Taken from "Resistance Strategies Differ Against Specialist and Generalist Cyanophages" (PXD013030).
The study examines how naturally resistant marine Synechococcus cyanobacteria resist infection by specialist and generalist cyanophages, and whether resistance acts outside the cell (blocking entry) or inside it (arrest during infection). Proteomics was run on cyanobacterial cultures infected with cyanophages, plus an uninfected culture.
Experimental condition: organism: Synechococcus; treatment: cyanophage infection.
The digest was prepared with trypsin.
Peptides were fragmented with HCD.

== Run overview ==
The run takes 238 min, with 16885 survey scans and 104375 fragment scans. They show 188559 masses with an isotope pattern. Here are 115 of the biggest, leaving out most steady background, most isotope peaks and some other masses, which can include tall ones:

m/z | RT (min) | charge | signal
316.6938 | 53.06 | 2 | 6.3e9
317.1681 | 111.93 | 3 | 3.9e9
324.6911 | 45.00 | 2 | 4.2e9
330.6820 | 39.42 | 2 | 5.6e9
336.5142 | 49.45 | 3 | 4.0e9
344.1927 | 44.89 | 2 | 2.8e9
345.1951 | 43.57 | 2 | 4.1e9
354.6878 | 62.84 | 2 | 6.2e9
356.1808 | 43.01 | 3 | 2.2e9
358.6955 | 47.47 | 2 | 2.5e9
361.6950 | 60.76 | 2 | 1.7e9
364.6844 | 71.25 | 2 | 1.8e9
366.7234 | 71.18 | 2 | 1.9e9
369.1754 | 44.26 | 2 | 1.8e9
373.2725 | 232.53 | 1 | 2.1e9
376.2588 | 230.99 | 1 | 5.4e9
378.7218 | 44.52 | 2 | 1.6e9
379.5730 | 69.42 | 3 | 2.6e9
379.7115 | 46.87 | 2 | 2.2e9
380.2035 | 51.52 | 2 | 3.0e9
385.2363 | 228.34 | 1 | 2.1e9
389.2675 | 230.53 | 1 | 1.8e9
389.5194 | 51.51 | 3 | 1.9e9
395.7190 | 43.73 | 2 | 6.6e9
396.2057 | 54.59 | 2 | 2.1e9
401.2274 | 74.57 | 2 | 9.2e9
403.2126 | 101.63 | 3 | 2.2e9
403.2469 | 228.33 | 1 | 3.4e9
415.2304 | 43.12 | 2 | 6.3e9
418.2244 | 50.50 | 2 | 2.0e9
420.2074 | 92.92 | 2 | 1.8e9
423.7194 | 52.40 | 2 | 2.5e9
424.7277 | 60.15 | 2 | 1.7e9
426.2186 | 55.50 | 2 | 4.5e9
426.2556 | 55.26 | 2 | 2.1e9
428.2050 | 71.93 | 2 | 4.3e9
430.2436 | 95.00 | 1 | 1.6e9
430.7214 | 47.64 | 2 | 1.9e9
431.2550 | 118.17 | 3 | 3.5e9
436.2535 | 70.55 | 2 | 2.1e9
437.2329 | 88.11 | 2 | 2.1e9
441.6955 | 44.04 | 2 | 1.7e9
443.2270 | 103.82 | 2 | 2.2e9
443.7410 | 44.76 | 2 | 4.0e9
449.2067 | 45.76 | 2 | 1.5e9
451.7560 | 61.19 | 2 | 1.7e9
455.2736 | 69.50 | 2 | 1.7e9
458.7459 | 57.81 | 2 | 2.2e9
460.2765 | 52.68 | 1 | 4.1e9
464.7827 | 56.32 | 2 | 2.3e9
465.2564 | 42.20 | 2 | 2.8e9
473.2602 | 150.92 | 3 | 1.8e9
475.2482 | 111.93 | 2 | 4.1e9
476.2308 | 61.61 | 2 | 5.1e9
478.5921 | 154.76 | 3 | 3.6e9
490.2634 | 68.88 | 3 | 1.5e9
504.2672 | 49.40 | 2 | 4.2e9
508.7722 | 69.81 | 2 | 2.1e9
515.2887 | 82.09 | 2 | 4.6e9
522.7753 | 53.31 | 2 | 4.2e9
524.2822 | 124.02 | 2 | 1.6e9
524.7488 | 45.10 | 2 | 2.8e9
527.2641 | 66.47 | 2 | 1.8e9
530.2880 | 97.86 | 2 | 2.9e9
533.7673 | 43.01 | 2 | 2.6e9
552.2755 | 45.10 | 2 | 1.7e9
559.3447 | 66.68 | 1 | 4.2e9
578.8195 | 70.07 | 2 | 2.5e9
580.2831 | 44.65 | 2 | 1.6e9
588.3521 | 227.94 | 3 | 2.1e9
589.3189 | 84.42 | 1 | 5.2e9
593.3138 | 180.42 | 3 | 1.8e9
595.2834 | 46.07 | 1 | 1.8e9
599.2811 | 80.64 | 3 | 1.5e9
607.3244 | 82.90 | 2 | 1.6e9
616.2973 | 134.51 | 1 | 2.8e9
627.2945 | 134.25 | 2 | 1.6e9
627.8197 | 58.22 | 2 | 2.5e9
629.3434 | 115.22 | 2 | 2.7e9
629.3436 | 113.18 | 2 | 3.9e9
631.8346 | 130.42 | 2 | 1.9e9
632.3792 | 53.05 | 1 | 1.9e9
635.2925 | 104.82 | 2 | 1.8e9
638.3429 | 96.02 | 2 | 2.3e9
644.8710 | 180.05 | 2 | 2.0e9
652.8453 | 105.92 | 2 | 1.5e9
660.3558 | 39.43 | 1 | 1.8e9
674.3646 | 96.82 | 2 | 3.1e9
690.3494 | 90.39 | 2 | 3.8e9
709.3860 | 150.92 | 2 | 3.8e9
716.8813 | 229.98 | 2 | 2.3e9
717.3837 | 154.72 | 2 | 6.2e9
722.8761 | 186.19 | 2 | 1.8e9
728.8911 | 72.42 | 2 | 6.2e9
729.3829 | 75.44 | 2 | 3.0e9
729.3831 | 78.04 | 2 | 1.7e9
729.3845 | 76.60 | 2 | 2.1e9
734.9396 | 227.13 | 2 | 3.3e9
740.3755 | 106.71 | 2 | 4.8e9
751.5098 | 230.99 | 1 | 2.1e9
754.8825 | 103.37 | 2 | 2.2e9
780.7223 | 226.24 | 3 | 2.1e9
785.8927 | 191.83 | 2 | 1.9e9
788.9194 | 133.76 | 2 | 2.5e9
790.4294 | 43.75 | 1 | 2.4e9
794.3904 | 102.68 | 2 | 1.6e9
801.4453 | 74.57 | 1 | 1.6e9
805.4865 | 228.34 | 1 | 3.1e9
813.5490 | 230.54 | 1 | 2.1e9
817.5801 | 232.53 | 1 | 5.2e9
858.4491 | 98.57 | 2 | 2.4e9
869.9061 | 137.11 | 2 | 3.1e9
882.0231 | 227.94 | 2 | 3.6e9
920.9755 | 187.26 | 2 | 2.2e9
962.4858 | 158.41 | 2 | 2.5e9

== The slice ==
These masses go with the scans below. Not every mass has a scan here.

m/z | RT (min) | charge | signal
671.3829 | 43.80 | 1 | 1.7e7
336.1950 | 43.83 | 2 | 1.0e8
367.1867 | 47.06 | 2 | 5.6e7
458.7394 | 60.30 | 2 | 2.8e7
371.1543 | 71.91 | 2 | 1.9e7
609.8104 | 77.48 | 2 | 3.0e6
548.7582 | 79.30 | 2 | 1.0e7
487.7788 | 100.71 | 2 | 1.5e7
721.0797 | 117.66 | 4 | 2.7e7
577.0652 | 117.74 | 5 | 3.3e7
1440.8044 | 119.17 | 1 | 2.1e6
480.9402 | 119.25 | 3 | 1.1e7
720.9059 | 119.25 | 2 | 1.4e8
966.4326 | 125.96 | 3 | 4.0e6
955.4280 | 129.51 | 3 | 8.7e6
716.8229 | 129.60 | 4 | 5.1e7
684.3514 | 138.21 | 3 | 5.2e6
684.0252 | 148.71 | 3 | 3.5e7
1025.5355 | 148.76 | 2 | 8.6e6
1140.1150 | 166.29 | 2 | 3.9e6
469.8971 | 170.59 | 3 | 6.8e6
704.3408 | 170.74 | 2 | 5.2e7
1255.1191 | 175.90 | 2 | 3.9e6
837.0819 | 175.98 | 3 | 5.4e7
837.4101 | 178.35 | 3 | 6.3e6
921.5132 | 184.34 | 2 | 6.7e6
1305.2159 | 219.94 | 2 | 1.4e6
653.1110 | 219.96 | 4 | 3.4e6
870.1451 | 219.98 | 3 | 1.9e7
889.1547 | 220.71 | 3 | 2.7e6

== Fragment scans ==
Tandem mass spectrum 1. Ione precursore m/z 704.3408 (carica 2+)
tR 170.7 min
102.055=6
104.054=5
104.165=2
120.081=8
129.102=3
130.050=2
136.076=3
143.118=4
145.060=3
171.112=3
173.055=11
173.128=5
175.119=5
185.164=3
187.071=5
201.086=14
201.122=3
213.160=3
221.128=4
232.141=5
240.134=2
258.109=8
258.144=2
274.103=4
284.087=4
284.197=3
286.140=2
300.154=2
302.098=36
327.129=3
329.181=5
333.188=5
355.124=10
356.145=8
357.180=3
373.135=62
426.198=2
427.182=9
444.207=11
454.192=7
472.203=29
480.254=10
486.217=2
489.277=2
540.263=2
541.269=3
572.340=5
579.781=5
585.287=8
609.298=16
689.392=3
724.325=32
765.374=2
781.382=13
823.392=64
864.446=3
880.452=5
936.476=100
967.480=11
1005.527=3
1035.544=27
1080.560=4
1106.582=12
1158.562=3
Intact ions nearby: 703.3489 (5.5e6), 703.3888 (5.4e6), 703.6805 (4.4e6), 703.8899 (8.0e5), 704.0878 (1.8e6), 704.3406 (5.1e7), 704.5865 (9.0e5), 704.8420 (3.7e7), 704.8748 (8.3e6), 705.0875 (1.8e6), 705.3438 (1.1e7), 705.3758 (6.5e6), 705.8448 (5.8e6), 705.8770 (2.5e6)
Interpreted peaks: 175.119 -> y(1)+ +R | 232.141 -> y(2)+ +G | 333.188 -> y(3)+ +T | 480.254 -> y(4)+ +F | 609.298 -> y(5)+ +E | 724.325 -> y(6)+ +D | 823.392 -> y(7)+ +V | 936.476 -> y(8)+ +I | 1035.544 -> y(9)+ +V | 1106.582 -> y(10)+ +A | 173.055 -> b(2)+ +DG | 302.098 -> b(3)+ +E | 373.135 -> b(4)+ +A | 472.203 -> b(5)+ +V | 585.287 -> b(6)+ +I | 284.087 -> b(3)-H2O+ | 355.124 -> b(4)-H2O+ | 454.192 -> b(5)-H2O+ | 145.060 -> a(2)+ | 274.103 -> a(3)+ | 444.207 -> a(5)+ | 143.118 -> int AV-CO | 171.112 -> int AV | 185.164 -> int VI-CO | 187.071 -> int GE | 201.086 -> int EA | 213.160 -> int VI | 258.109 -> int GEA | 284.197 -> int AVI | 300.154 -> int EAV | 102.055 -> imm. E | 120.081 -> imm. F
Rank 1: DGEAVIVDEFTGR, probability 99%

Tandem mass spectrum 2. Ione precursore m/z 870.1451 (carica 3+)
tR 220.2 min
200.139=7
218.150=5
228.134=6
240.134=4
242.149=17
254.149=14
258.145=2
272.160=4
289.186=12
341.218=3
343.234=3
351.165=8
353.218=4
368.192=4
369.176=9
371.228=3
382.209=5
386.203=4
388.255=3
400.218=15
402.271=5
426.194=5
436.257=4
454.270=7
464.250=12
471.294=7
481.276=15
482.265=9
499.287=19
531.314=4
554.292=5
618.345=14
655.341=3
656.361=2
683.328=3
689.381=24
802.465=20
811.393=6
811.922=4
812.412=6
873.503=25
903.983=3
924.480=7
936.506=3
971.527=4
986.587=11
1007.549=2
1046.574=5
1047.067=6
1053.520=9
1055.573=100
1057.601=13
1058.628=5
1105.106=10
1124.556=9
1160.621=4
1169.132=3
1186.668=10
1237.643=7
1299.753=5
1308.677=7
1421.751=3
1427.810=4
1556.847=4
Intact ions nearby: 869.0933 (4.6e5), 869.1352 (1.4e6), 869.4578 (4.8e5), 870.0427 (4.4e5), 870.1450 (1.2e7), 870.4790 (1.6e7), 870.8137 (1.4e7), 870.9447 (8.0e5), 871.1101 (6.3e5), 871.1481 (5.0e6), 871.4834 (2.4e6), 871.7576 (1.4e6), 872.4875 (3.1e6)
Interpreted peaks: 218.150 -> y(2)+ +AK | 289.186 -> y(3)+ +A | 402.271 -> y(4)+ +I | 531.314 -> y(5)+ +E | 618.345 -> y(6)+ +S | 689.381 -> y(7)+ +A | 802.465 -> y(8)+ +L | 873.503 -> y(9)+ +A | 986.587 -> y(10)+ +L | 1186.668 -> y(12)+ +EA | 1299.753 -> y(13)+ +L | 1427.810 -> y(14)+ +Q | 1556.847 -> y(15)+ +E | 971.527 -> y(19)++ | 1055.573 -> y(21)++ +PA | 1105.106 -> y(22)++ +V | 1169.132 -> y(23)++ +Q | 272.160 -> b(3)+ +GTI | 400.218 -> b(4)+ +Q | 499.287 -> b(5)+ +V | 924.480 -> b(10)+ | 655.341 -> b(13)++ +KEQ | 811.922 -> b(16)++ +LEA | 903.983 -> b(18)++ +LA | 1160.621 -> b(23)++ | 200.139 -> y(2)-H2O+ | 1046.574 -> y(21)-H2O++ | 1047.067 -> y(21)-NH3++ | 254.149 -> b(3)-H2O+ | 382.209 -> b(4)-H2O+ | 481.276 -> b(5)-H2O+ | 482.265 -> b(5)-NH3+ | 471.294 -> a(5)+ | 228.134 -> int QV | 240.134 -> int PAA | 242.149 -> int IQ | 258.145 -> int KE | 341.218 -> int IQV | 368.192 -> int KEQ-H2O | 386.203 -> int KEQ | 554.292 -> int PAAADK
Rank 1: GTIQVPAAADKEQLEALALASEIAAK, probability 99%

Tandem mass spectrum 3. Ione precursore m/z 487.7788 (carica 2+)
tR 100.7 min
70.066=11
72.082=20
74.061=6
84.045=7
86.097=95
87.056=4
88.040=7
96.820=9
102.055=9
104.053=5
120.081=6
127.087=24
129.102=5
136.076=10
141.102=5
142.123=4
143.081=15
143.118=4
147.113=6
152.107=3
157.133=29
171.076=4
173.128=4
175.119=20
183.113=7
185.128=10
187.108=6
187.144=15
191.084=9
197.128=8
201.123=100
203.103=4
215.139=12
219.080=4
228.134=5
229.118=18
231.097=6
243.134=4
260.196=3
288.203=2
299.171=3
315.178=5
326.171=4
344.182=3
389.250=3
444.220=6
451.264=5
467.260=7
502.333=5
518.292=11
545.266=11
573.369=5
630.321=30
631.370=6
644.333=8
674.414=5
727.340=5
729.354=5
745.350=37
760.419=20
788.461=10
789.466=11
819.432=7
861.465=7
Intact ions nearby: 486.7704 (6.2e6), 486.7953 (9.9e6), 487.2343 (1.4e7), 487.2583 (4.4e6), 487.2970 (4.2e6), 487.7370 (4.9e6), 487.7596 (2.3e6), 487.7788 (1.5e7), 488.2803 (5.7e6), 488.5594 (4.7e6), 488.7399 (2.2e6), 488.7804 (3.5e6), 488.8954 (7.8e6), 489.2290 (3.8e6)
Interpreted peaks: 175.119 -> y(1)+ +R | 518.292 -> y(4)+ +TLE | 631.370 -> y(5)+ +L | 760.419 -> y(6)+ +E | 861.465 -> y(7)+ +T | 215.139 -> b(2)+ +LT | 344.182 -> b(3)+ +E | 197.128 -> b(2)-H2O+ | 326.171 -> b(3)-H2O+ | 187.144 -> a(2)+ | 74.061 -> imm. T | 84.045 -> imm. E-H2O | 86.097 -> imm. L/I | 102.055 -> imm. E
Rank 1: LTELTLER, probability 98%

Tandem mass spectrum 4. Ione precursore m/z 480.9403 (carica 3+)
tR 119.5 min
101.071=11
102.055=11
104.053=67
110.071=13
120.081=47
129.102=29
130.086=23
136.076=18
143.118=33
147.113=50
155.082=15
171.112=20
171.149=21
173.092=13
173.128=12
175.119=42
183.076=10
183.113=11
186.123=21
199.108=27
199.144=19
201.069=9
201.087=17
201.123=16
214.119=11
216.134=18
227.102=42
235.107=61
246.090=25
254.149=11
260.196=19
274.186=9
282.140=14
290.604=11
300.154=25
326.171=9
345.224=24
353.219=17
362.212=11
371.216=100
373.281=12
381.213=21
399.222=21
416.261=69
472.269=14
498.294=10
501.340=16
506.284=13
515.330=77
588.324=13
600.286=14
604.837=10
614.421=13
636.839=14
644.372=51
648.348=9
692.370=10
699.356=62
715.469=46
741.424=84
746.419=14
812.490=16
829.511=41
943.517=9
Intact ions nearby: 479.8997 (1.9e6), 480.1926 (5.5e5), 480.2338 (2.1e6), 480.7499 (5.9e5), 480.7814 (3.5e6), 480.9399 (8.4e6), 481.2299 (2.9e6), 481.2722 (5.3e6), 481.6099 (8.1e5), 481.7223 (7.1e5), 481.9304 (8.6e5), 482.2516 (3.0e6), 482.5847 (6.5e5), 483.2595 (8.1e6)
Interpreted peaks: 175.119 -> y(1)+ +R | 274.186 -> y(2)+ +V | 345.224 -> y(3)+ +A | 416.261 -> y(4)+ +A | 515.330 -> y(5)+ +V | 644.372 -> y(6)+ +E | 741.424 -> y(7)+ +P | 371.216 -> y(7)++ | 943.517 -> y(9)+ +TT | 201.087 -> b(2)+ +EA | 300.154 -> b(3)+ +V | 399.222 -> b(4)+ +V | 498.294 -> b(5)+ +V | 362.212 -> y(7)-H2O++ | 183.076 -> b(2)-H2O+ | 381.213 -> b(4)-H2O+ | 102.055 -> a(1)+ | 173.092 -> a(2)+ | 326.171 -> int PEV
Rank 1: EAVVVTTPEVAAVR, probability 99%
Likely co-fragmented peptide: MNTLQLIK, charge 2, m/z 480.78; its peaks: 147.113 -> y(1)+ | 246.090 -> b(2)+ | 260.196 -> y(2)+ | 373.281 -> y(3)+ | 501.340 -> y(4)+ | 614.421 -> y(5)+ | 715.469 -> y(6)+ | 829.511 -> y(7)+

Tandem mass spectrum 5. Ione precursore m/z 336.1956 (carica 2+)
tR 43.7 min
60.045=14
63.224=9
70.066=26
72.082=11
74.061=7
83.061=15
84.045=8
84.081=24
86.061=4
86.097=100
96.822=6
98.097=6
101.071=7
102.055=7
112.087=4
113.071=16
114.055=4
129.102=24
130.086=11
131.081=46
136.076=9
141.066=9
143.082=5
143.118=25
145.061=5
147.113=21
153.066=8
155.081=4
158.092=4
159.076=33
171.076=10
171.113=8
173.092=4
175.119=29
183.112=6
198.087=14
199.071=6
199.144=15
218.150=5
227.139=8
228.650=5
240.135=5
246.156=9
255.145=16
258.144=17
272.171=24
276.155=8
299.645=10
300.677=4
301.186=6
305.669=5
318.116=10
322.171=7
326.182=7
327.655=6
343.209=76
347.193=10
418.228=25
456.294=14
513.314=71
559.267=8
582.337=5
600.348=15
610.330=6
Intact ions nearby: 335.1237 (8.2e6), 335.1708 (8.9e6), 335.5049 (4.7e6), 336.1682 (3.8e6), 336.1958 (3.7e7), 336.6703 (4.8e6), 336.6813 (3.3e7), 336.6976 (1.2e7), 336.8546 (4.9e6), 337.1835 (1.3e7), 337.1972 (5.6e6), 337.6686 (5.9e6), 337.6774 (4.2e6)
Interpreted peaks: 175.119 -> y(1)+ +R | 272.171 -> y(2)+ +P | 343.209 -> y(3)+ +A | 456.294 -> y(4)+ +I | 228.650 -> y(4)++ | 513.314 -> y(5)+ +G | 600.348 -> y(6)+ +S | 300.677 -> y(6)++ | 159.076 -> b(2)+ +AS | 158.092 -> y(1)-NH3+ | 255.145 -> y(2)-NH3+ | 326.182 -> y(3)-NH3+ | 582.337 -> y(6)-H2O+ | 141.066 -> b(2)-H2O+ | 198.087 -> b(3)-H2O+ | 131.081 -> a(2)+ | 143.118 -> int GI-CO | 145.061 -> int SG | 171.113 -> int GI | 240.135 -> int SGI-H2O | 258.144 -> int SGI | 60.045 -> imm. S | 70.066 -> imm. P | 86.097 -> imm. L/I | 112.087 -> imm. R-NH3
Rank 1: ASGIAPR, probability 99%

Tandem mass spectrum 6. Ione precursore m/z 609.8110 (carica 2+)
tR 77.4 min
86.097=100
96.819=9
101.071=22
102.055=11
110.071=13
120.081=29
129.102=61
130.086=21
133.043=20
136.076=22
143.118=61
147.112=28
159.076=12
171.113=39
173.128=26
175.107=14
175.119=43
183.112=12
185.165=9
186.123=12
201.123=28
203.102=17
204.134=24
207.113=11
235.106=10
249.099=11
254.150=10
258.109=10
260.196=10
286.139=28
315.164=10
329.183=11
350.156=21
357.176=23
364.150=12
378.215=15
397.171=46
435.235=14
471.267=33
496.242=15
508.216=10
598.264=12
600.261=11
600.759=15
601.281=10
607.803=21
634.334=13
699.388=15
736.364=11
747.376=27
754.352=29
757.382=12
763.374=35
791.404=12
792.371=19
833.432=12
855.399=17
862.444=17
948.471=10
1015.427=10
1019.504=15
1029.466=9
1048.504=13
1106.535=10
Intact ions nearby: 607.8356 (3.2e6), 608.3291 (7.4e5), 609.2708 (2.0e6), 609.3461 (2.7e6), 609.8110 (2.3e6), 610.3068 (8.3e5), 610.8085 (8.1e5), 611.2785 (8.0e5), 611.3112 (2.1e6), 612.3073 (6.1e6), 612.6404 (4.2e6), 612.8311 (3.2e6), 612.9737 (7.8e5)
Interpreted peaks: 175.119 -> y(1)+ +R | 634.334 -> y(5)+ | 763.374 -> y(6)+ +E | 862.444 -> y(7)+ +V | 1048.504 -> y(9)+ +DA | 171.113 -> b(2)+ +VA | 286.139 -> b(3)+ +D | 357.176 -> b(4)+ +A | 143.118 -> a(2)+ | 329.183 -> a(4)+ | 258.109 -> int ADA | 86.097 -> imm. L/I | 101.071 -> imm. Q | 102.055 -> imm. E
Rank 1: VADAVEAM(+15.99)QLR, probability 99%

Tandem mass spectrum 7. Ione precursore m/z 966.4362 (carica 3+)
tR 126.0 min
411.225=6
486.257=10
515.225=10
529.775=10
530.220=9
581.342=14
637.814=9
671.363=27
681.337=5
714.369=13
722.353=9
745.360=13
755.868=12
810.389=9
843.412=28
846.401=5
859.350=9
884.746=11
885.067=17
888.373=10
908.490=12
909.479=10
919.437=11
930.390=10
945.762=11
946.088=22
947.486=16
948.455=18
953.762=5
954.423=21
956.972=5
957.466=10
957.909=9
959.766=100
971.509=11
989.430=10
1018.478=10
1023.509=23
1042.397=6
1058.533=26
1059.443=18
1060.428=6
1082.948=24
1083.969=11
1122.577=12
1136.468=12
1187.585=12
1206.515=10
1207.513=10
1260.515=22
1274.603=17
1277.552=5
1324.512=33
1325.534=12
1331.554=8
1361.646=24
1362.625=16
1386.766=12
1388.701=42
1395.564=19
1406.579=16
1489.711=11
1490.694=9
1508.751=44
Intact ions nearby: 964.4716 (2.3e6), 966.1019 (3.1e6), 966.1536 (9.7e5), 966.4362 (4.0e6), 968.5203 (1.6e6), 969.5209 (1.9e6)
Interpreted peaks: 846.401 -> y(15)++ | 515.225 -> b(4)+ | 859.350 -> b(8)+ | 930.390 -> b(9)+ +A | 1059.443 -> b(10)+ +E | 530.220 -> b(10)++ | 1206.515 -> b(11)+ +F | 1277.552 -> b(12)+ +A | 1406.579 -> b(13)+ +E | 1042.397 -> b(10)-NH3+ | 1260.515 -> b(12)-NH3+ | 1082.948 -> b(20)-NH3++ | 1207.513 -> b(11)+ 13C
Rank 1: QDRDSGAEAEFAEQSSESKEH(+15.99)AGLFR, probability 30%

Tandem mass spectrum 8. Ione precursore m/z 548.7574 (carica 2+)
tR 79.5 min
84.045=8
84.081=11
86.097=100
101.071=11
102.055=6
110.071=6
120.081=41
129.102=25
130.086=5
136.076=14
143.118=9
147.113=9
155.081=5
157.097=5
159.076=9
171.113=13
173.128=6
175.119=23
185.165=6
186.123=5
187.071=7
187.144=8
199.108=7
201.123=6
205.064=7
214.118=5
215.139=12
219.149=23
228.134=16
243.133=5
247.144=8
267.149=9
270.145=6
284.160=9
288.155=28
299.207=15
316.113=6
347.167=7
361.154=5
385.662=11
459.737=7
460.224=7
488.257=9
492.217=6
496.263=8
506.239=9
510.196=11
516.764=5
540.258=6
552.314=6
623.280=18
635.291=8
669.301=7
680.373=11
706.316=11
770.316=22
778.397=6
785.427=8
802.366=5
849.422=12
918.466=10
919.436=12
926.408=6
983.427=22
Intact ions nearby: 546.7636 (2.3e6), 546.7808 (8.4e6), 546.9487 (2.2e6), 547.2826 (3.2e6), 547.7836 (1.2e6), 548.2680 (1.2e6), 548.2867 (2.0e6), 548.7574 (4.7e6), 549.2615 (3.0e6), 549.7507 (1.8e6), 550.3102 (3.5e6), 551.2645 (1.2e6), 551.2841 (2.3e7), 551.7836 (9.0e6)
Interpreted peaks: 175.119 -> y(1)+ +R | 347.167 -> y(3)+ +GD | 510.196 -> y(4)+ +M(+31.99) | 623.280 -> y(5)+ +I | 770.316 -> y(6)+ +M(+15.99) | 385.662 -> y(6)++ | 926.408 -> y(8)+ +GV | 983.427 -> y(9)+ +G | 492.217 -> y(9)++ | 171.113 -> b(2)+ +IG | 228.134 -> b(3)+ +G | 706.316 -> y(6)-CH4SO+ | 143.118 -> a(2)+ | 214.118 -> int GGV | 361.154 -> int GGVM(+15.99) | 86.097 -> imm. L/I
Rank 1: IGGVM(+15.99)IM(+31.99)GDR, probability 90%

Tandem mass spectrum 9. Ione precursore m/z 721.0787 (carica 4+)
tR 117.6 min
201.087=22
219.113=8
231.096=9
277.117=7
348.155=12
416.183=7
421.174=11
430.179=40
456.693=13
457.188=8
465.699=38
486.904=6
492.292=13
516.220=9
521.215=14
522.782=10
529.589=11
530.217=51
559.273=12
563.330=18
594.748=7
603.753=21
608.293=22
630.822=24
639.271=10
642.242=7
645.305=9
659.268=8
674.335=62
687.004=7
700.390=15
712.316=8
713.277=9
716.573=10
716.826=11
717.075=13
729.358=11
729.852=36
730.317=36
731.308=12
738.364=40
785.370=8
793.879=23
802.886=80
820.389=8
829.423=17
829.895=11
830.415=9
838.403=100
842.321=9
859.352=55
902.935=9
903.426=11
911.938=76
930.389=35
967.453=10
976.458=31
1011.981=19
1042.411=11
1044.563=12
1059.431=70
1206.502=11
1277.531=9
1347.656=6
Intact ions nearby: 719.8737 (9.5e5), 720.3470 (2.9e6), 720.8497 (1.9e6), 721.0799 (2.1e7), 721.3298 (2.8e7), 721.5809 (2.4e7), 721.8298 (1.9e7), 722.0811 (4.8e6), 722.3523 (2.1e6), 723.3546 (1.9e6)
Interpreted peaks: 492.292 -> y(4)+ | 563.330 -> y(5)+ +A | 700.390 -> y(6)+ +H | 829.423 -> y(7)+ +E | 1044.563 -> y(9)+ +SK | 522.782 -> y(9)++ | 630.822 -> y(11)++ +SE | 1347.656 -> y(12)+ +S | 674.335 -> y(12)++ | 738.364 -> y(13)++ +Q | 802.886 -> y(14)++ +E | 838.403 -> y(15)++ +A | 559.273 -> y(15)+++ | 911.938 -> y(16)++ +F | 608.293 -> y(16)+++ | 976.458 -> y(17)++ +E | 1011.981 -> y(18)++ +A | 659.268 -> b(6)+ | 859.352 -> b(8)+ +AE | 430.179 -> b(8)++ | 930.389 -> b(9)+ +A | 465.699 -> b(9)++ | 1059.431 -> b(10)+ +E | 530.217 -> b(10)++ | 1206.502 -> b(11)+ +F | 603.753 -> b(11)++ | 1277.531 -> b(12)+ +A | 639.271 -> b(12)++ | 729.358 -> y(13)-H2O++ | 729.852 -> y(13)-NH3++ | 793.879 -> y(14)-H2O++ | 829.895 -> y(15)-NH3++ | 902.935 -> y(16)-H2O++ | 903.426 -> y(16)-NH3++ | 967.453 -> y(17)-H2O++ | 642.242 -> b(6)-NH3+ | 713.277 -> b(7)-NH3+ | 842.321 -> b(8)-NH3+ | 421.174 -> b(8)-H2O++ | 456.693 -> b(9)-H2O++ | 457.188 -> b(9)-NH3++ | 1042.411 -> b(10)-NH3+ | 521.215 -> b(10)-H2O++ | 594.748 -> b(11)-H2O++ | 716.573 -> p-H2O++++ | 716.826 -> p-NH3++++ | 201.087 -> int AE | 219.113 -> int FA | 277.117 -> int EF | 348.155 -> int AEF | 717.075 -> p-NH3++++ 13C
Rank 1: QDRDSGAEAEFAEQSSESKEHAGLFR, probability 98%

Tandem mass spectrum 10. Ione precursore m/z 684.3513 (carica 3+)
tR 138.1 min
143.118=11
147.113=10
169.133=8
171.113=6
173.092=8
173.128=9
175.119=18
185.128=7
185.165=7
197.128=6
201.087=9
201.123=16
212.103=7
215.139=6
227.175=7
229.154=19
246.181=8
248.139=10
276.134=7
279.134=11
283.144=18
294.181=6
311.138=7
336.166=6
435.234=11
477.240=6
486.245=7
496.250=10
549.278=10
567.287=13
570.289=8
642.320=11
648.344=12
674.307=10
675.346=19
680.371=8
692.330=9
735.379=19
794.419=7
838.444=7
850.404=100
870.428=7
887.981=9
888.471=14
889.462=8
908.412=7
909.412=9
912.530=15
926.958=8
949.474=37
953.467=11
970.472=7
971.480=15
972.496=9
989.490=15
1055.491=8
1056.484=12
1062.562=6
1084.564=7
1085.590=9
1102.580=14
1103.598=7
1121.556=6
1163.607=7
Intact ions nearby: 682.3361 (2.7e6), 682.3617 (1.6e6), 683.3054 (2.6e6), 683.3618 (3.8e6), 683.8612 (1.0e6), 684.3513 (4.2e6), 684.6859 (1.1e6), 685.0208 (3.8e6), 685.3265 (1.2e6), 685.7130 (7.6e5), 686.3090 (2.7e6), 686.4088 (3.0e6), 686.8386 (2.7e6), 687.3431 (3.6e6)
Interpreted peaks: 175.119 -> y(1)+ +R | 435.234 -> y(3)+ +PY | 549.278 -> y(4)+ +N | 648.344 -> y(5)+ +V | 735.379 -> y(6)+ +S | 850.404 -> y(7)+ +N(+0.98) | 949.474 -> y(8)+ +V | 1062.562 -> y(9)+ +L | 1163.607 -> y(10)+ +T | 680.371 -> y(12)++ +PV | 201.087 -> b(2)+ +EA | 692.330 -> b(6)+ | 989.490 -> b(9)+ +PVT | 1102.580 -> b(10)+ +L | 674.307 -> b(6)-H2O+ | 870.428 -> b(8)-H2O+ | 971.480 -> b(9)-H2O+ | 486.245 -> b(9)-H2O++ | 1084.564 -> b(10)-H2O+ | 173.092 -> a(2)+ | 169.133 -> int PV-CO | 173.128 -> int VT-CO | 197.128 -> int PV | 201.123 -> int VT | 212.103 -> int NP | 215.139 -> int TL
Rank 1: EAAEKYPVTLVN(+0.98)SVNPYR, probability 99%

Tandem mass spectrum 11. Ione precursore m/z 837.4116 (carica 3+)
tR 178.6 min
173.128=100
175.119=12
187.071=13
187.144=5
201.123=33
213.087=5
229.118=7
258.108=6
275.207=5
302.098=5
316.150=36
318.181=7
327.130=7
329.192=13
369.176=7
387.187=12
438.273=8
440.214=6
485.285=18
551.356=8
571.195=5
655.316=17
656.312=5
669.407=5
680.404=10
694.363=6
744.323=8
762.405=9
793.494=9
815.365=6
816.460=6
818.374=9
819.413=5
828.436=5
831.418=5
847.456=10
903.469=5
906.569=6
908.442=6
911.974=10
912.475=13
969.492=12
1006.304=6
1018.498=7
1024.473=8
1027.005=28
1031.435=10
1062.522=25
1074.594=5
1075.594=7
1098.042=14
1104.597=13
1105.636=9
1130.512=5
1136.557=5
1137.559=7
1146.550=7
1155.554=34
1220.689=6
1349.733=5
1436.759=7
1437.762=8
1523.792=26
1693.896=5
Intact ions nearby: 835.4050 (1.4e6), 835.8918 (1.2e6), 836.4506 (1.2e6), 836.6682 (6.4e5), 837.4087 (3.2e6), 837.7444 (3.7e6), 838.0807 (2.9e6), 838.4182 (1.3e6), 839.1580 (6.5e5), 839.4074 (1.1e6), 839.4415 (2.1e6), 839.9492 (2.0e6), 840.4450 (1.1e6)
Interpreted peaks: 275.207 -> y(2)+ +KK | 438.273 -> y(3)+ +Y | 551.356 -> y(4)+ +L | 680.404 -> y(5)+ +E | 793.494 -> y(6)+ +L | 906.569 -> y(7)+ +L | 1220.689 -> y(10)+ +DQA | 1349.733 -> y(11)+ +E | 1436.759 -> y(12)+ +S | 1523.792 -> y(13)+ +S | 762.405 -> y(13)++ | 1693.896 -> y(15)+ +GI | 847.456 -> y(15)++ | 911.974 -> y(16)++ +E | 969.492 -> y(17)++ +D | 1027.005 -> y(18)++ +N(+0.98) | 1062.522 -> y(19)++ +A | 1098.042 -> y(20)++ +A | 1155.554 -> y(21)++ +D | 201.123 -> b(2)+ +SI | 316.150 -> b(3)+ +D | 387.187 -> b(4)+ +A | 903.469 -> y(16)-NH3++ | 1018.498 -> y(18)-NH3++ | 1146.550 -> y(21)-H2O++ | 369.176 -> b(4)-H2O+ | 440.214 -> b(5)-H2O+ | 173.128 -> a(2)+ | 831.418 -> p-H2O+++ | 187.071 -> int DA | 229.118 -> int ID | 258.108 -> int DAA | 302.098 -> int AN(+0.98)D | 912.475 -> y(16)++ 13C | 1437.762 -> y(12)+ 13C
Rank 1: SIDAAN(+0.98)DEGISSEDQALLELYKK, probability 99%

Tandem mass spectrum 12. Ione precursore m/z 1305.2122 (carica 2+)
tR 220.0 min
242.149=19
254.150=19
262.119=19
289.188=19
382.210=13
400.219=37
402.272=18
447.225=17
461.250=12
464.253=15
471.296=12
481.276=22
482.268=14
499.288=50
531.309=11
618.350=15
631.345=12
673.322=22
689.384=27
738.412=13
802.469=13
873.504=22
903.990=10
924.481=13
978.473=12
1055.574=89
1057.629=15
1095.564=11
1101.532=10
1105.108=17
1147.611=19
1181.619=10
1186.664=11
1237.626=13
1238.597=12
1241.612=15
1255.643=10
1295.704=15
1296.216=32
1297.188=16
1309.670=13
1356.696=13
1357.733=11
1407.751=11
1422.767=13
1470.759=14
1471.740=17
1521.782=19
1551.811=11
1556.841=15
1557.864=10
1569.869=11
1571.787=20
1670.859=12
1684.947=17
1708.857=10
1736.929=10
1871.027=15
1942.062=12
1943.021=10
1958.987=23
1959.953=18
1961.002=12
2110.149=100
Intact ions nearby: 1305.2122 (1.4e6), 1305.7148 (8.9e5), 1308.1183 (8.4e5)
Interpreted peaks: 289.188 -> y(3)+ +AAK | 402.272 -> y(4)+ +I | 531.309 -> y(5)+ +E | 618.350 -> y(6)+ +S | 689.384 -> y(7)+ +A | 802.469 -> y(8)+ +L | 873.504 -> y(9)+ +A | 1057.629 -> y(11)+ +AL | 1186.664 -> y(12)+ +E | 1556.841 -> y(15)+ +EQL | 1684.947 -> y(16)+ +K | 1871.027 -> y(18)+ +AD | 1942.062 -> y(19)+ +A | 2110.149 -> y(21)+ +PA | 1055.574 -> y(21)++ | 1105.108 -> y(22)++ +V | 400.219 -> b(4)+ | 499.288 -> b(5)+ +V | 738.412 -> b(8)+ +PAA | 924.481 -> b(10)+ +AD | 1181.619 -> b(12)+ +KE | 1309.670 -> b(13)+ +Q | 1422.767 -> b(14)+ +L | 1551.811 -> b(15)+ +E | 903.990 -> b(18)++ +ALA | 254.150 -> b(3)-H2O+ | 382.210 -> b(4)-H2O+ | 481.276 -> b(5)-H2O+ | 482.268 -> b(5)-NH3+ | 1095.564 -> b(22)-NH3++ | 471.296 -> a(5)+ | 1295.704 -> p-H2O++ | 1296.216 -> p-NH3++ | 242.149 -> int IQ
Rank 1: GTIQVPAAADKEQLEALALASEIAAK as its M+1 isotope, probability 99%

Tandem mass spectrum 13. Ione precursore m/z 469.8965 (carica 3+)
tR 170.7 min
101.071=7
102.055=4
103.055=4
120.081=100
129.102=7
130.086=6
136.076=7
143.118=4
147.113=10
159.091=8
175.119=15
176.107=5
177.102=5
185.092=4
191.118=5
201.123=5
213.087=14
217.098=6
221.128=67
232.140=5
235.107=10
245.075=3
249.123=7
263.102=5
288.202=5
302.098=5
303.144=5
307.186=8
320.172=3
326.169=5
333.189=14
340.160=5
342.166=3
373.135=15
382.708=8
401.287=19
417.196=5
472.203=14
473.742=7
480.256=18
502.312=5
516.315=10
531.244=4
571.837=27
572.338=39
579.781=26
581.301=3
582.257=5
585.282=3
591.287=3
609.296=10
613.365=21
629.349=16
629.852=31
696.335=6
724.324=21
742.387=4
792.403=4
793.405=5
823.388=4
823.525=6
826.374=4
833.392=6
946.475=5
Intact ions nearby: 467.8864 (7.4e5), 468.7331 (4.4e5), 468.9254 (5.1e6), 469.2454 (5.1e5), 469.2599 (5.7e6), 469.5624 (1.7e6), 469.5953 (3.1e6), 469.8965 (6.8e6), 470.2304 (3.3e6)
Same neutral mass as scan 1, at another charge and at about the same time. Shared peaks include that scan's b(6)+, y(1)+, y(2)+, y(3)+, y(4)+, y(5)+, y(6)+ and y(7)+.
Interpreted peaks: 175.119 -> y(1)+ +R | 232.140 -> y(2)+ +G | 333.189 -> y(3)+ +T | 480.256 -> y(4)+ +F | 609.296 -> y(5)+ +E | 724.324 -> y(6)+ +D | 823.388 -> y(7)+ +V | 302.098 -> b(3)+ +DGE | 373.135 -> b(4)+ +A | 472.203 -> b(5)+ +V | 585.282 -> b(6)+ +I | 591.287 -> y(5)-H2O+ | 102.055 -> imm. E | 120.081 -> imm. F
Rank 1: DGEAVIVDEFTGR, probability 99%
Likely co-fragmented peptide: FDYRPLPDLLR, charge 3, m/z 468.93; its peaks: 263.102 -> b(2)+ | 288.202 -> y(2)+ | 401.287 -> y(3)+ | 516.315 -> y(4)+ | 613.365 -> y(5)+ | 792.403 -> b(6)+

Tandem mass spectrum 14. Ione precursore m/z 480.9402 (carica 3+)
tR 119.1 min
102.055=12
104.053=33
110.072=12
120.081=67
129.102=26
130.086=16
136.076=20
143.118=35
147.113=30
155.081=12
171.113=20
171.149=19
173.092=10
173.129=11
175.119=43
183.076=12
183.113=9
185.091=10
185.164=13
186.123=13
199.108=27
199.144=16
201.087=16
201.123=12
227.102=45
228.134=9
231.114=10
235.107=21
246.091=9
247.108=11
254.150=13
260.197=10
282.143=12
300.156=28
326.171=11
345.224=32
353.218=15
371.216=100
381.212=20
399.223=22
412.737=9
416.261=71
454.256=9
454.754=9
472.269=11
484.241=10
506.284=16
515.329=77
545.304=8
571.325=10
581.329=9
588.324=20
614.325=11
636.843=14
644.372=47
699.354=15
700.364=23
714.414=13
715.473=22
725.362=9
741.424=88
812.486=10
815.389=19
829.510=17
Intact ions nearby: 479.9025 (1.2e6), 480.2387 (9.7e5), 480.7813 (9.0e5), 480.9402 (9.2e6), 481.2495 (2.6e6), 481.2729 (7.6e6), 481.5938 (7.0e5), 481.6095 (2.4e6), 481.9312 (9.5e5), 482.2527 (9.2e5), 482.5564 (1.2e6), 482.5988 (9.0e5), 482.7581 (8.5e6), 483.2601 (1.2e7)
Same precursor as scan 4 and at about the same time. Recurring here: scan 4's b(4)+, y(1)+, y(3)+, y(4)+, y(5)+, y(6)+, y(7)+ and y(7)++.
Interpreted peaks: 175.119 -> y(1)+ +R | 345.224 -> y(3)+ +AV | 416.261 -> y(4)+ +A | 515.329 -> y(5)+ +V | 644.372 -> y(6)+ +E | 741.424 -> y(7)+ +P | 371.216 -> y(7)++ | 201.087 -> b(2)+ +EA | 300.156 -> b(3)+ +V | 399.223 -> b(4)+ +V | 412.737 -> y(8)-H2O++ | 183.076 -> b(2)-H2O+ | 282.143 -> b(3)-H2O+ | 381.212 -> b(4)-H2O+ | 581.329 -> b(6)-H2O+ | 102.055 -> a(1)+ | 173.092 -> a(2)+ | 143.118 -> int AV-CO | 171.113 -> int AV | 171.149 -> int VV-CO | 173.129 -> int VT-CO | 183.113 -> int VT-H2O | 199.108 -> int TP | 199.144 -> int VV | 201.123 -> int VT | 227.102 -> int PE | 326.171 -> int PEV
Rank 1: EAVVVTTPEVAAVR, probability 99%

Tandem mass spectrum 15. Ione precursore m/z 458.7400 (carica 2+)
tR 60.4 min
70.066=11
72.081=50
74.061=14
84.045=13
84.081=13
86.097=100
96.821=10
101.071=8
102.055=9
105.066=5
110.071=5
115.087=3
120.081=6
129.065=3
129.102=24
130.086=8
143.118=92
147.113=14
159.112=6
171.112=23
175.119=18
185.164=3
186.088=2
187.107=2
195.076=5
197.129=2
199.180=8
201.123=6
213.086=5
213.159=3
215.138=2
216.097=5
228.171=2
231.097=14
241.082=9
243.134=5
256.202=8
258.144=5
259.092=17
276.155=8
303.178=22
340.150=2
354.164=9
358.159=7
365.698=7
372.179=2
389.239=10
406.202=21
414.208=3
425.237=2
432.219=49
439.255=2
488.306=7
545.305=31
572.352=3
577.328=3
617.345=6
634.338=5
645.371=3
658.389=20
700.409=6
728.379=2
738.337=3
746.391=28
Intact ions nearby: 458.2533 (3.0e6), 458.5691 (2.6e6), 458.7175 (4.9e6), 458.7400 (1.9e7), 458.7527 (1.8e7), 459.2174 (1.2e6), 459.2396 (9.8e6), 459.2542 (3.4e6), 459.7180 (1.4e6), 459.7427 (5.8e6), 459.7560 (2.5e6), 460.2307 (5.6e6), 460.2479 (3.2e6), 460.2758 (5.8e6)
Interpreted peaks: 175.119 -> y(1)+ +R | 303.178 -> y(2)+ +Q | 432.219 -> y(3)+ +E | 545.305 -> y(4)+ +I | 658.389 -> y(5)+ +L | 259.092 -> b(2)+ +EE | 372.179 -> b(3)+ +L | 414.208 -> y(3)-H2O+ | 241.082 -> b(2)-H2O+ | 354.164 -> b(3)-H2O+ | 102.055 -> a(1)+ | 231.097 -> a(2)+ | 84.045 -> imm. E-H2O | 86.097 -> imm. L/I | 101.071 -> imm. Q
Rank 1: EELIEQR, probability 75%

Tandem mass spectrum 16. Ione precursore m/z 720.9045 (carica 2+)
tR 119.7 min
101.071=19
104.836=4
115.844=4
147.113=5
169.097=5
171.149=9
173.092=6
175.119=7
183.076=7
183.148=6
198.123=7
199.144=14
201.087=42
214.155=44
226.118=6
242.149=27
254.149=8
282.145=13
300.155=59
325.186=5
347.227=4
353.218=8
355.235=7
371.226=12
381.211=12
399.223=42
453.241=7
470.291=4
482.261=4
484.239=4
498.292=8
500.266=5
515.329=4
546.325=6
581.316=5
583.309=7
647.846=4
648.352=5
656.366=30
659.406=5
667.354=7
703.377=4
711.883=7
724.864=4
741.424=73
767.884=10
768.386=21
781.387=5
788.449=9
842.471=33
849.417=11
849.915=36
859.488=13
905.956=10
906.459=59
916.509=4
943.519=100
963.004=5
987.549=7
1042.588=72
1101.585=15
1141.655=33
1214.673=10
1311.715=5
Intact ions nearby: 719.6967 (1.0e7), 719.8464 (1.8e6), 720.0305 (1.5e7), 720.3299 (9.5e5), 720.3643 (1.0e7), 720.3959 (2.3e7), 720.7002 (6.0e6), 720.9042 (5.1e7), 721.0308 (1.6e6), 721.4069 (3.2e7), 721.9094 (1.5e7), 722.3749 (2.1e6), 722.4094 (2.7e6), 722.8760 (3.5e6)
The same neutral mass as scan 14, at another charge. Recurring here: that scan's b(2)+, b(3)+, b(4)+, y(1)+, y(5)+ and y(7)+.
Interpreted peaks: 175.119 -> y(1)+ +R | 515.329 -> y(5)+ | 741.424 -> y(7)+ +PE | 842.471 -> y(8)+ +T | 943.519 -> y(9)+ +T | 1042.588 -> y(10)+ +V | 1141.655 -> y(11)+ +V | 201.087 -> b(2)+ +EA | 300.155 -> b(3)+ +V | 399.223 -> b(4)+ +V | 498.292 -> b(5)+ +V | 183.076 -> b(2)-H2O+ | 282.145 -> b(3)-H2O+ | 381.211 -> b(4)-H2O+ | 173.092 -> a(2)+ | 371.226 -> a(4)+ | 171.149 -> int VV-CO | 199.144 -> int VV | 242.149 -> int VAA
Rank 1: EAVVVTTPEVAAVR, probability 99%

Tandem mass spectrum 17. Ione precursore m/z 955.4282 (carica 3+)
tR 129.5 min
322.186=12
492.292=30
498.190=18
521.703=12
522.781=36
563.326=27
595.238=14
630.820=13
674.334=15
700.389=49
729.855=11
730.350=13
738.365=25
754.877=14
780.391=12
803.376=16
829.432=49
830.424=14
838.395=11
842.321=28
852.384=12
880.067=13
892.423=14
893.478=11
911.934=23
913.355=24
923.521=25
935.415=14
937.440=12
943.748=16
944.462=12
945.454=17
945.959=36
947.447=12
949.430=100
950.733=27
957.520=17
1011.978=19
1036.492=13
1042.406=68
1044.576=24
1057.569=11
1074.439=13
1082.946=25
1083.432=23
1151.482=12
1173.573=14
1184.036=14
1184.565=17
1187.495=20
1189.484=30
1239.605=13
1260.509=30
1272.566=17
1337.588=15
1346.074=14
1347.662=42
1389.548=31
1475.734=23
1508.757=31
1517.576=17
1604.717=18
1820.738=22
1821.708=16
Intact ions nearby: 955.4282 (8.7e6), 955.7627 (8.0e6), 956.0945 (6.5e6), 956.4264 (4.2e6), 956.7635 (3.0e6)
Relative to scan 9, this peptide measures about 17.02 Da lighter. The peaks in common include scan 9's y(9)++, y(11)++, y(12)+, y(12)++, y(13)++, y(15)++, y(16)++ and y(18)++. Shifted by that mass, divided by the ion's charge: that scan's b(8)+ to 842.321, b(9)+ to 913.355, b(10)+ to 1042.406, b(10)++ to 521.703, b(11)+ to 1189.484.
Interpreted peaks: 322.186 -> y(2)+ +FR | 492.292 -> y(4)+ +GL | 563.326 -> y(5)+ +A | 700.389 -> y(6)+ +H | 829.432 -> y(7)+ +E | 957.520 -> y(8)+ +K | 1044.576 -> y(9)+ +S | 522.781 -> y(9)++ | 630.820 -> y(11)++ +SE | 1347.662 -> y(12)+ +S | 674.334 -> y(12)++ | 1475.734 -> y(13)+ +Q | 738.365 -> y(13)++ | 838.395 -> y(15)++ +AE | 911.934 -> y(16)++ +F | 1011.978 -> y(18)++ +AE | 1184.036 -> y(22)++ | 880.067 -> y(24)+++ +RD | 498.190 -> b(4)+ | 842.321 -> b(8)+ | 913.355 -> b(9)+ +A | 1042.406 -> b(10)+ +E | 521.703 -> b(10)++ | 1189.484 -> b(11)+ +F | 595.238 -> b(11)++ | 1260.509 -> b(12)+ +A | 1389.548 -> b(13)+ +E | 1820.738 -> b(17)+ | 1082.946 -> b(20)++ +SKE | 1151.482 -> b(21)++ +H | 729.855 -> y(13)-NH3++ | 1074.439 -> b(20)-NH3++ | 949.430 -> p-H2O+++ | 730.350 -> y(13)-NH3++ 13C
Rank 1: (-17.03)-QDRDSGAEAEFAEQSSESKEHAGLFR, probability 99%

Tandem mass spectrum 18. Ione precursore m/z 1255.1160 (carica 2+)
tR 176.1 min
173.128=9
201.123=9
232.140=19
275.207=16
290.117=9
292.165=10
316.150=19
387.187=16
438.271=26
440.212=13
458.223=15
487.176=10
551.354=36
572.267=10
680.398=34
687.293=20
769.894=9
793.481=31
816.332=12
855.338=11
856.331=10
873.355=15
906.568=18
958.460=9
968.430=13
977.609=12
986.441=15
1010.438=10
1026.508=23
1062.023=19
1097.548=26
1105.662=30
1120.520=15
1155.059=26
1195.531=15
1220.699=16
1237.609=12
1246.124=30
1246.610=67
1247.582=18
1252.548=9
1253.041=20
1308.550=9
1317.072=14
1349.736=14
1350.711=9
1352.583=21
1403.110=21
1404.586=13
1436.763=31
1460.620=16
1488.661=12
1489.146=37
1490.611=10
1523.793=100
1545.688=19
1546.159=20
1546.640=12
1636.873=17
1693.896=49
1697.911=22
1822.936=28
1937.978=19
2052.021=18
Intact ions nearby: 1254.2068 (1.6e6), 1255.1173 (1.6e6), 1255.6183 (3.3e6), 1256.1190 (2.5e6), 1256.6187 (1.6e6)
Relative to scan 11, the neutral mass is about 1.00 Da lighter. Shared peaks include scan 11's y(5)+, y(6)+, y(7)+, y(10)+, y(11)+, y(12)+, y(13)+ and y(15)+. Moved by the same mass, divided by the ion's charge: that scan's y(18)++ to 1026.508, y(19)++ to 1062.023, y(20)++ to 1097.548, y(21)++ to 1155.059.
Interpreted peaks: 275.207 -> y(2)+ +KK | 438.271 -> y(3)+ +Y | 551.354 -> y(4)+ +L | 680.398 -> y(5)+ +E | 793.481 -> y(6)+ +L | 906.568 -> y(7)+ +L | 977.609 -> y(8)+ +A | 1105.662 -> y(9)+ +Q | 1220.699 -> y(10)+ +D | 1349.736 -> y(11)+ +E | 1436.763 -> y(12)+ +S | 1523.793 -> y(13)+ +S | 1636.873 -> y(14)+ +I | 1693.896 -> y(15)+ +G | 1822.936 -> y(16)+ +E | 1937.978 -> y(17)+ +D | 2052.021 -> y(18)+ +N | 1026.508 -> y(18)++ | 1062.023 -> y(19)++ +A | 1097.548 -> y(20)++ +A | 1155.059 -> y(21)++ +D | 201.123 -> b(2)+ +SI | 316.150 -> b(3)+ +D | 387.187 -> b(4)+ +A | 458.223 -> b(5)+ +A | 572.267 -> b(6)+ +N | 687.293 -> b(7)+ +D | 816.332 -> b(8)+ +E | 873.355 -> b(9)+ +G | 986.441 -> b(10)+ +I | 1404.586 -> b(14)+ | 440.212 -> b(5)-H2O+ | 855.338 -> b(9)-H2O+ | 856.331 -> b(9)-NH3+ | 968.430 -> b(10)-H2O+ | 173.128 -> a(2)+ | 1246.124 -> p-H2O++ | 1246.610 -> p-NH3++ | 292.165 -> int YK
Rank 1: SIDAANDEGISSEDQALLELYKK, probability 99%

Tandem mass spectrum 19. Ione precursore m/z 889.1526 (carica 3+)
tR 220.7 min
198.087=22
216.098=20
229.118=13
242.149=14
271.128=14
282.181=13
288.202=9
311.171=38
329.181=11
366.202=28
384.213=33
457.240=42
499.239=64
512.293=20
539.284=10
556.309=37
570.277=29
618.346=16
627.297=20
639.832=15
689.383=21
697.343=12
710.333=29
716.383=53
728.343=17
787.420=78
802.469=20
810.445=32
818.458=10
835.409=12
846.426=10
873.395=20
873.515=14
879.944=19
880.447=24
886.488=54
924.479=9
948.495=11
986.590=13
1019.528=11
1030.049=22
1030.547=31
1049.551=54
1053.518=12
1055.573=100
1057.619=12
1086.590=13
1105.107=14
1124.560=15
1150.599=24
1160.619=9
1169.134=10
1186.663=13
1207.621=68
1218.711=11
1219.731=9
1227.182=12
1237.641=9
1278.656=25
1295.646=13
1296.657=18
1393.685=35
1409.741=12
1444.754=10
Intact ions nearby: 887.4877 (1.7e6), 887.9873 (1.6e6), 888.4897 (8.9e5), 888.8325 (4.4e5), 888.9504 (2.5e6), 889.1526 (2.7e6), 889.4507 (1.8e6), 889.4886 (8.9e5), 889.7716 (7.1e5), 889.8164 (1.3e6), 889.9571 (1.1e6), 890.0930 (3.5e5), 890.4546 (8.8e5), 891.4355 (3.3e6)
Interpreted peaks: 618.346 -> y(6)+ | 689.383 -> y(7)+ +A | 802.469 -> y(8)+ +L | 986.590 -> y(10)+ +LA | 1057.619 -> y(11)+ +A | 1186.663 -> y(12)+ +E | 1055.573 -> y(21)++ | 1105.107 -> y(22)++ +V | 1169.134 -> y(23)++ +Q | 216.098 -> b(2)+ +(+57.02)-GT | 329.181 -> b(3)+ +I | 457.240 -> b(4)+ +Q | 556.309 -> b(5)+ +V | 1160.619 -> y(23)-NH3++ | 198.087 -> b(2)-H2O+ | 311.171 -> b(3)-H2O+ | 539.284 -> b(5)-NH3+
Rank 1: (+57.02)-GTIQVPAAADKEQLEALALASEIAAK, probability 40%

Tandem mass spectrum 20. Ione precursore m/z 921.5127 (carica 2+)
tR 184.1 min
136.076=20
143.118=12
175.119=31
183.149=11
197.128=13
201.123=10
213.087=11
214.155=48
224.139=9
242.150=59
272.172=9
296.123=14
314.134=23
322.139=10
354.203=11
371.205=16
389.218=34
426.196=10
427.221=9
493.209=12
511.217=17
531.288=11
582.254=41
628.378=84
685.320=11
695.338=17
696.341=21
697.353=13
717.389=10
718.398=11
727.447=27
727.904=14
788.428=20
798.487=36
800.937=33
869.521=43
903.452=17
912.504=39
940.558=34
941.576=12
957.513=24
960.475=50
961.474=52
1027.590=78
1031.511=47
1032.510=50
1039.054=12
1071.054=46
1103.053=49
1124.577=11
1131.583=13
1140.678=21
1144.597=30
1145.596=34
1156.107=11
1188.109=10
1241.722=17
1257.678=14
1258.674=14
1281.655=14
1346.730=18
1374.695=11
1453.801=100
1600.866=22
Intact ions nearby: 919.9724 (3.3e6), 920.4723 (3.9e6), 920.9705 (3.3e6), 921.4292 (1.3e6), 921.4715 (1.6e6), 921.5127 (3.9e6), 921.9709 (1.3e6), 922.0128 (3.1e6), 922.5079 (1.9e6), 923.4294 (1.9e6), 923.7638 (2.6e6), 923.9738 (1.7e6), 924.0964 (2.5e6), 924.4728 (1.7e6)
Interpreted peaks: 175.119 -> y(1)+ +R | 628.378 -> y(6)+ | 727.447 -> y(7)+ +V | 798.487 -> y(8)+ +A | 869.521 -> y(9)+ +A | 940.558 -> y(10)+ +A | 1027.590 -> y(11)+ +S | 1140.678 -> y(12)+ +L | 1241.722 -> y(13)+ +T | 1453.801 -> y(15)+ +PD | 1600.866 -> y(16)+ +F | 800.937 -> y(16)++ | 242.150 -> b(2)+ +QI | 389.218 -> b(3)+ +F | 718.398 -> y(15)-H2O++ | 224.139 -> b(2)-H2O+ | 371.205 -> b(3)-H2O+ | 685.320 -> b(6)-NH3+ | 214.155 -> a(2)+ | 912.504 -> p-H2O++ | 197.128 -> int VP | 201.123 -> int LS | 213.087 -> int PD | 296.123 -> int PDT-H2O | 314.134 -> int PDT | 427.221 -> int PDTL
Rank 1: QIFPDTLSAAAVPAITAR, probability 99%

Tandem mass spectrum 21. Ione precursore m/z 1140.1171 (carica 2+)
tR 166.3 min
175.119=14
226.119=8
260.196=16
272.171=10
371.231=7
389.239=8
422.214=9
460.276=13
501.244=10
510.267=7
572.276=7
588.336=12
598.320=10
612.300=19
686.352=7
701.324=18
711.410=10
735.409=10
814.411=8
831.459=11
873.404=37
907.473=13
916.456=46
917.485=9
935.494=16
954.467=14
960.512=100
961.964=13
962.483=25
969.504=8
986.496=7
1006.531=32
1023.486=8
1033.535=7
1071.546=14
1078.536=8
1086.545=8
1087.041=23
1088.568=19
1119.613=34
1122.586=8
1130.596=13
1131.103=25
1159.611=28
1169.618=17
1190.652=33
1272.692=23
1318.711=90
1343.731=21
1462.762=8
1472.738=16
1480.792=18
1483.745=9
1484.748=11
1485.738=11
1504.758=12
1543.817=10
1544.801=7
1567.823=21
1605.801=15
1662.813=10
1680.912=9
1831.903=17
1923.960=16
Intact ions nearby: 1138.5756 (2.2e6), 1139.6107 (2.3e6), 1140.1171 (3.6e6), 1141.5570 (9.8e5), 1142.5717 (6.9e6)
Interpreted peaks: 260.196 -> y(2)+ +LK | 389.239 -> y(3)+ +E | 460.276 -> y(4)+ +A | 588.336 -> y(5)+ +Q | 735.409 -> y(6)+ +F | 960.512 -> y(8)+ +PQ | 1088.568 -> y(9)+ +Q | 1159.611 -> y(10)+ +A | 1272.692 -> y(11)+ +L | 1343.731 -> y(12)+ +A | 1480.792 -> y(13)+ +H | 1567.823 -> y(14)+ +S | 1680.912 -> y(15)+ +L | 1033.535 -> y(18)++ +EQQ | 598.320 -> b(5)+ | 935.494 -> b(8)+ +LSH | 1006.531 -> b(9)+ +A | 1119.613 -> b(10)+ +L | 1190.652 -> b(11)+ +A | 1318.711 -> b(12)+ +Q | 1543.817 -> b(14)+ +PQ | 371.231 -> y(3)-H2O+ | 1071.546 -> y(9)-NH3+ | 917.485 -> b(8)-H2O+ | 1131.103 -> p-NH3++ | 226.119 -> int QP | 501.244 -> int QPQF | 701.324 -> int PQFQAE
Rank 1: VLEQQLSHALAQPQFQAELK as its M+1 isotope, probability 99%

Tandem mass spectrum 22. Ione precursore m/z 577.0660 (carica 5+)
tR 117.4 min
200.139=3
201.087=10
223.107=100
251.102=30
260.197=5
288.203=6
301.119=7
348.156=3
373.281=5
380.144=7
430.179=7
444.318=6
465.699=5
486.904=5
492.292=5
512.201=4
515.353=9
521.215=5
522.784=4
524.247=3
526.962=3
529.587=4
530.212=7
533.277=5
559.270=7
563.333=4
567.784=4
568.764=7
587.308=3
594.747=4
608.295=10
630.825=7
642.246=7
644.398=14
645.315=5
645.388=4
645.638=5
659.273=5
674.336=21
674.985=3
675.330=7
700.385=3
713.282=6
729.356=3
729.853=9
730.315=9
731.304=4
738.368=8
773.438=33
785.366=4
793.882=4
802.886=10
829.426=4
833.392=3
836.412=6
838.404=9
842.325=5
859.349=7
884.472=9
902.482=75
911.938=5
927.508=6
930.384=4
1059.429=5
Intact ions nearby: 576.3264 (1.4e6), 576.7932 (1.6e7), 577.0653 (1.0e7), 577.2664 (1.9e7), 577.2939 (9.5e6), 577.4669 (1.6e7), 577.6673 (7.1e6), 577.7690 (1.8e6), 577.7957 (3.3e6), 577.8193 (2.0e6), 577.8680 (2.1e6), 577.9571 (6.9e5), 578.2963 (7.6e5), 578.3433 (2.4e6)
The same neutral mass as scan 9, in a different charge state and at about the same time. The peaks in common include scan 9's y(11)++, y(12)++, y(13)++, y(14)++, y(15)++, y(15)+++, y(16)++ and y(16)+++.
Interpreted peaks: 492.292 -> y(4)+ | 563.333 -> y(5)+ +A | 700.385 -> y(6)+ +H | 829.426 -> y(7)+ +E | 522.784 -> y(9)++ +SK | 587.308 -> y(10)++ +E | 630.825 -> y(11)++ +S | 674.336 -> y(12)++ +S | 738.368 -> y(13)++ +Q | 802.886 -> y(14)++ +E | 838.404 -> y(15)++ +A | 559.270 -> y(15)+++ | 911.938 -> y(16)++ +F | 608.295 -> y(16)+++ | 674.985 -> y(18)+++ +AE | 659.273 -> b(6)+ | 730.315 -> b(7)+ +A | 859.349 -> b(8)+ +E | 430.179 -> b(8)++ | 930.384 -> b(9)+ +A | 465.699 -> b(9)++ | 1059.429 -> b(10)+ +E | 530.212 -> b(10)++ | 729.356 -> y(13)-H2O++ | 729.853 -> y(13)-NH3++ | 793.882 -> y(14)-H2O++ | 642.246 -> b(6)-NH3+ | 713.282 -> b(7)-NH3+ | 842.325 -> b(8)-NH3+ | 521.215 -> b(10)-H2O++ | 594.747 -> b(11)-H2O++ | 348.156 -> int AEF
Rank 1: QDRDSGAEAEFAEQSSESKEHAGLFR, probability 99%
Likely co-fragmented peptide: SYEEEAALLK, charge 2, m/z 576.79; its peaks: 251.102 -> b(2)+ | 260.197 -> y(2)+ | 373.281 -> y(3)+ | 380.144 -> b(3)+ | 444.318 -> y(4)+ | 515.353 -> y(5)+ | 644.398 -> y(6)+ | 773.438 -> y(7)+ | 902.482 -> y(8)+

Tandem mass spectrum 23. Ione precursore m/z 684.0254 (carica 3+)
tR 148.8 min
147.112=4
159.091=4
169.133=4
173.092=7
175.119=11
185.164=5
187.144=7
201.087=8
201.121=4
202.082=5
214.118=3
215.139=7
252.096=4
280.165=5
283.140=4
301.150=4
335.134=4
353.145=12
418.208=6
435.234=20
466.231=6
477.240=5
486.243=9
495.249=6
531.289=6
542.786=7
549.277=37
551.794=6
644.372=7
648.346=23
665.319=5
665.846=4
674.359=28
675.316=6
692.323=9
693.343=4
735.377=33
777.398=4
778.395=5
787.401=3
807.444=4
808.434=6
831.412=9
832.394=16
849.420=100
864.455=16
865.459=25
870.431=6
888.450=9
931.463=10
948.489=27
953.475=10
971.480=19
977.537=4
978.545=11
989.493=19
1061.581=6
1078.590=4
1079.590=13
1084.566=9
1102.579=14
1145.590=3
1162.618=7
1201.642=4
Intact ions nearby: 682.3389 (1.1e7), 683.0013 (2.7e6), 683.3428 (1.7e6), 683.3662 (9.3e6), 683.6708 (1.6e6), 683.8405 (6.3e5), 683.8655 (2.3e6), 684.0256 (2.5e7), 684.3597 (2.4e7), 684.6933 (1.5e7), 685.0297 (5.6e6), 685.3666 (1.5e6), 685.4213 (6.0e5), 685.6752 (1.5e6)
Relative to scan 10, this peptide measures about 0.98 Da lighter. The peaks in common include scan 10's b(6)+, b(9)+, b(10)+, y(1)+, y(3)+, y(4)+, y(5)+ and y(6)+. Shifted by that mass: that scan's y(7)+ to 849.420, y(8)+ to 948.489, y(9)+ to 1061.581, y(10)+ to 1162.618.
Interpreted peaks: 175.119 -> y(1)+ +R | 435.234 -> y(3)+ +PY | 549.277 -> y(4)+ +N | 648.346 -> y(5)+ +V | 735.377 -> y(6)+ +S | 849.420 -> y(7)+ +N | 948.489 -> y(8)+ +V | 1061.581 -> y(9)+ +L | 531.289 -> y(9)++ | 1162.618 -> y(10)+ +T | 201.087 -> b(2)+ +EA | 692.323 -> b(6)+ | 888.450 -> b(8)+ +PV | 989.493 -> b(9)+ +T | 495.249 -> b(9)++ | 1102.579 -> b(10)+ +L | 551.794 -> b(10)++ | 1201.642 -> b(11)+ +V | 418.208 -> y(3)-NH3+ | 831.412 -> y(7)-H2O+ | 832.394 -> y(7)-NH3+ | 931.463 -> y(8)-NH3+ | 466.231 -> y(8)-NH3++ | 1145.590 -> y(10)-NH3+ | 870.431 -> b(8)-H2O+ | 971.480 -> b(9)-H2O+ | 486.243 -> b(9)-H2O++ | 1084.566 -> b(10)-H2O+ | 542.786 -> b(10)-H2O++ | 693.343 -> b(13)-NH3++ | 173.092 -> a(2)+ | 187.144 -> int TL-CO | 201.121 -> int VT | 202.082 -> int NS | 214.118 -> int VN | 215.139 -> int TL | 283.140 -> int VNS-H2O | 301.150 -> int VNS
Rank 1: EAAEKYPVTLVNSVNPYR, probability 99%

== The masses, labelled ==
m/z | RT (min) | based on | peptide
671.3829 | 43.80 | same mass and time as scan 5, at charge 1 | ASGIAPR
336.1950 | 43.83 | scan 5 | ASGIAPR
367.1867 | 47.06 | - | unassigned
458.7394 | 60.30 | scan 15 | EELIEQR (uncertain)
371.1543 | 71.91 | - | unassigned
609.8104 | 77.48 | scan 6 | VADAVEAM(+15.99)QLR
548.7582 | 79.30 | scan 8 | IGGVM(+15.99)IM(+31.99)GDR
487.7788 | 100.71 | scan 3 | LTELTLER
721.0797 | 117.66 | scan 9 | QDRDSGAEAEFAEQSSESKEHAGLFR
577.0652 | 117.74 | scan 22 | QDRDSGAEAEFAEQSSESKEHAGLFR
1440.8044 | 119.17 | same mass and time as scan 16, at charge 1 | EAVVVTTPEVAAVR
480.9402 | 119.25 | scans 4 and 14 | EAVVVTTPEVAAVR
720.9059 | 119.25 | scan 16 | EAVVVTTPEVAAVR
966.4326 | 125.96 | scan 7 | QDRDSGAEAEFAEQSSESKEH(+15.99)AGLFR (only a guess)
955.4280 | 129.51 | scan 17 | (-17.03)-QDRDSGAEAEFAEQSSESKEHAGLFR
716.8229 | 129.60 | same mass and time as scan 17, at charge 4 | (-17.03)-QDRDSGAEAEFAEQSSESKEHAGLFR
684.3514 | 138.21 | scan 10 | EAAEKYPVTLVN(+0.98)SVNPYR
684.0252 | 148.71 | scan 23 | EAAEKYPVTLVNSVNPYR
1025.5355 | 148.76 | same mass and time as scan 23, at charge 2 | EAAEKYPVTLVNSVNPYR
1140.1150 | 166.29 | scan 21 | VLEQQLSHALAQPQFQAELK as its M+1 isotope
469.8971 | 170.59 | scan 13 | DGEAVIVDEFTGR
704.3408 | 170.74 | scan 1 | DGEAVIVDEFTGR
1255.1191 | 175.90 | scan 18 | SIDAANDEGISSEDQALLELYKK
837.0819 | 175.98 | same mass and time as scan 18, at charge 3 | SIDAANDEGISSEDQALLELYKK
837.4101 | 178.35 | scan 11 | SIDAAN(+0.98)DEGISSEDQALLELYKK
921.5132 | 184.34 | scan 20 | QIFPDTLSAAAVPAITAR
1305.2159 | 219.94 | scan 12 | GTIQVPAAADKEQLEALALASEIAAK as its M+1 isotope
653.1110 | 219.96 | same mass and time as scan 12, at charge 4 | GTIQVPAAADKEQLEALALASEIAAK as its M+1 isotope
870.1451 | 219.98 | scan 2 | GTIQVPAAADKEQLEALALASEIAAK
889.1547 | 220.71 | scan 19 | (+57.02)-GTIQVPAAADKEQLEALALASEIAAK (only a guess)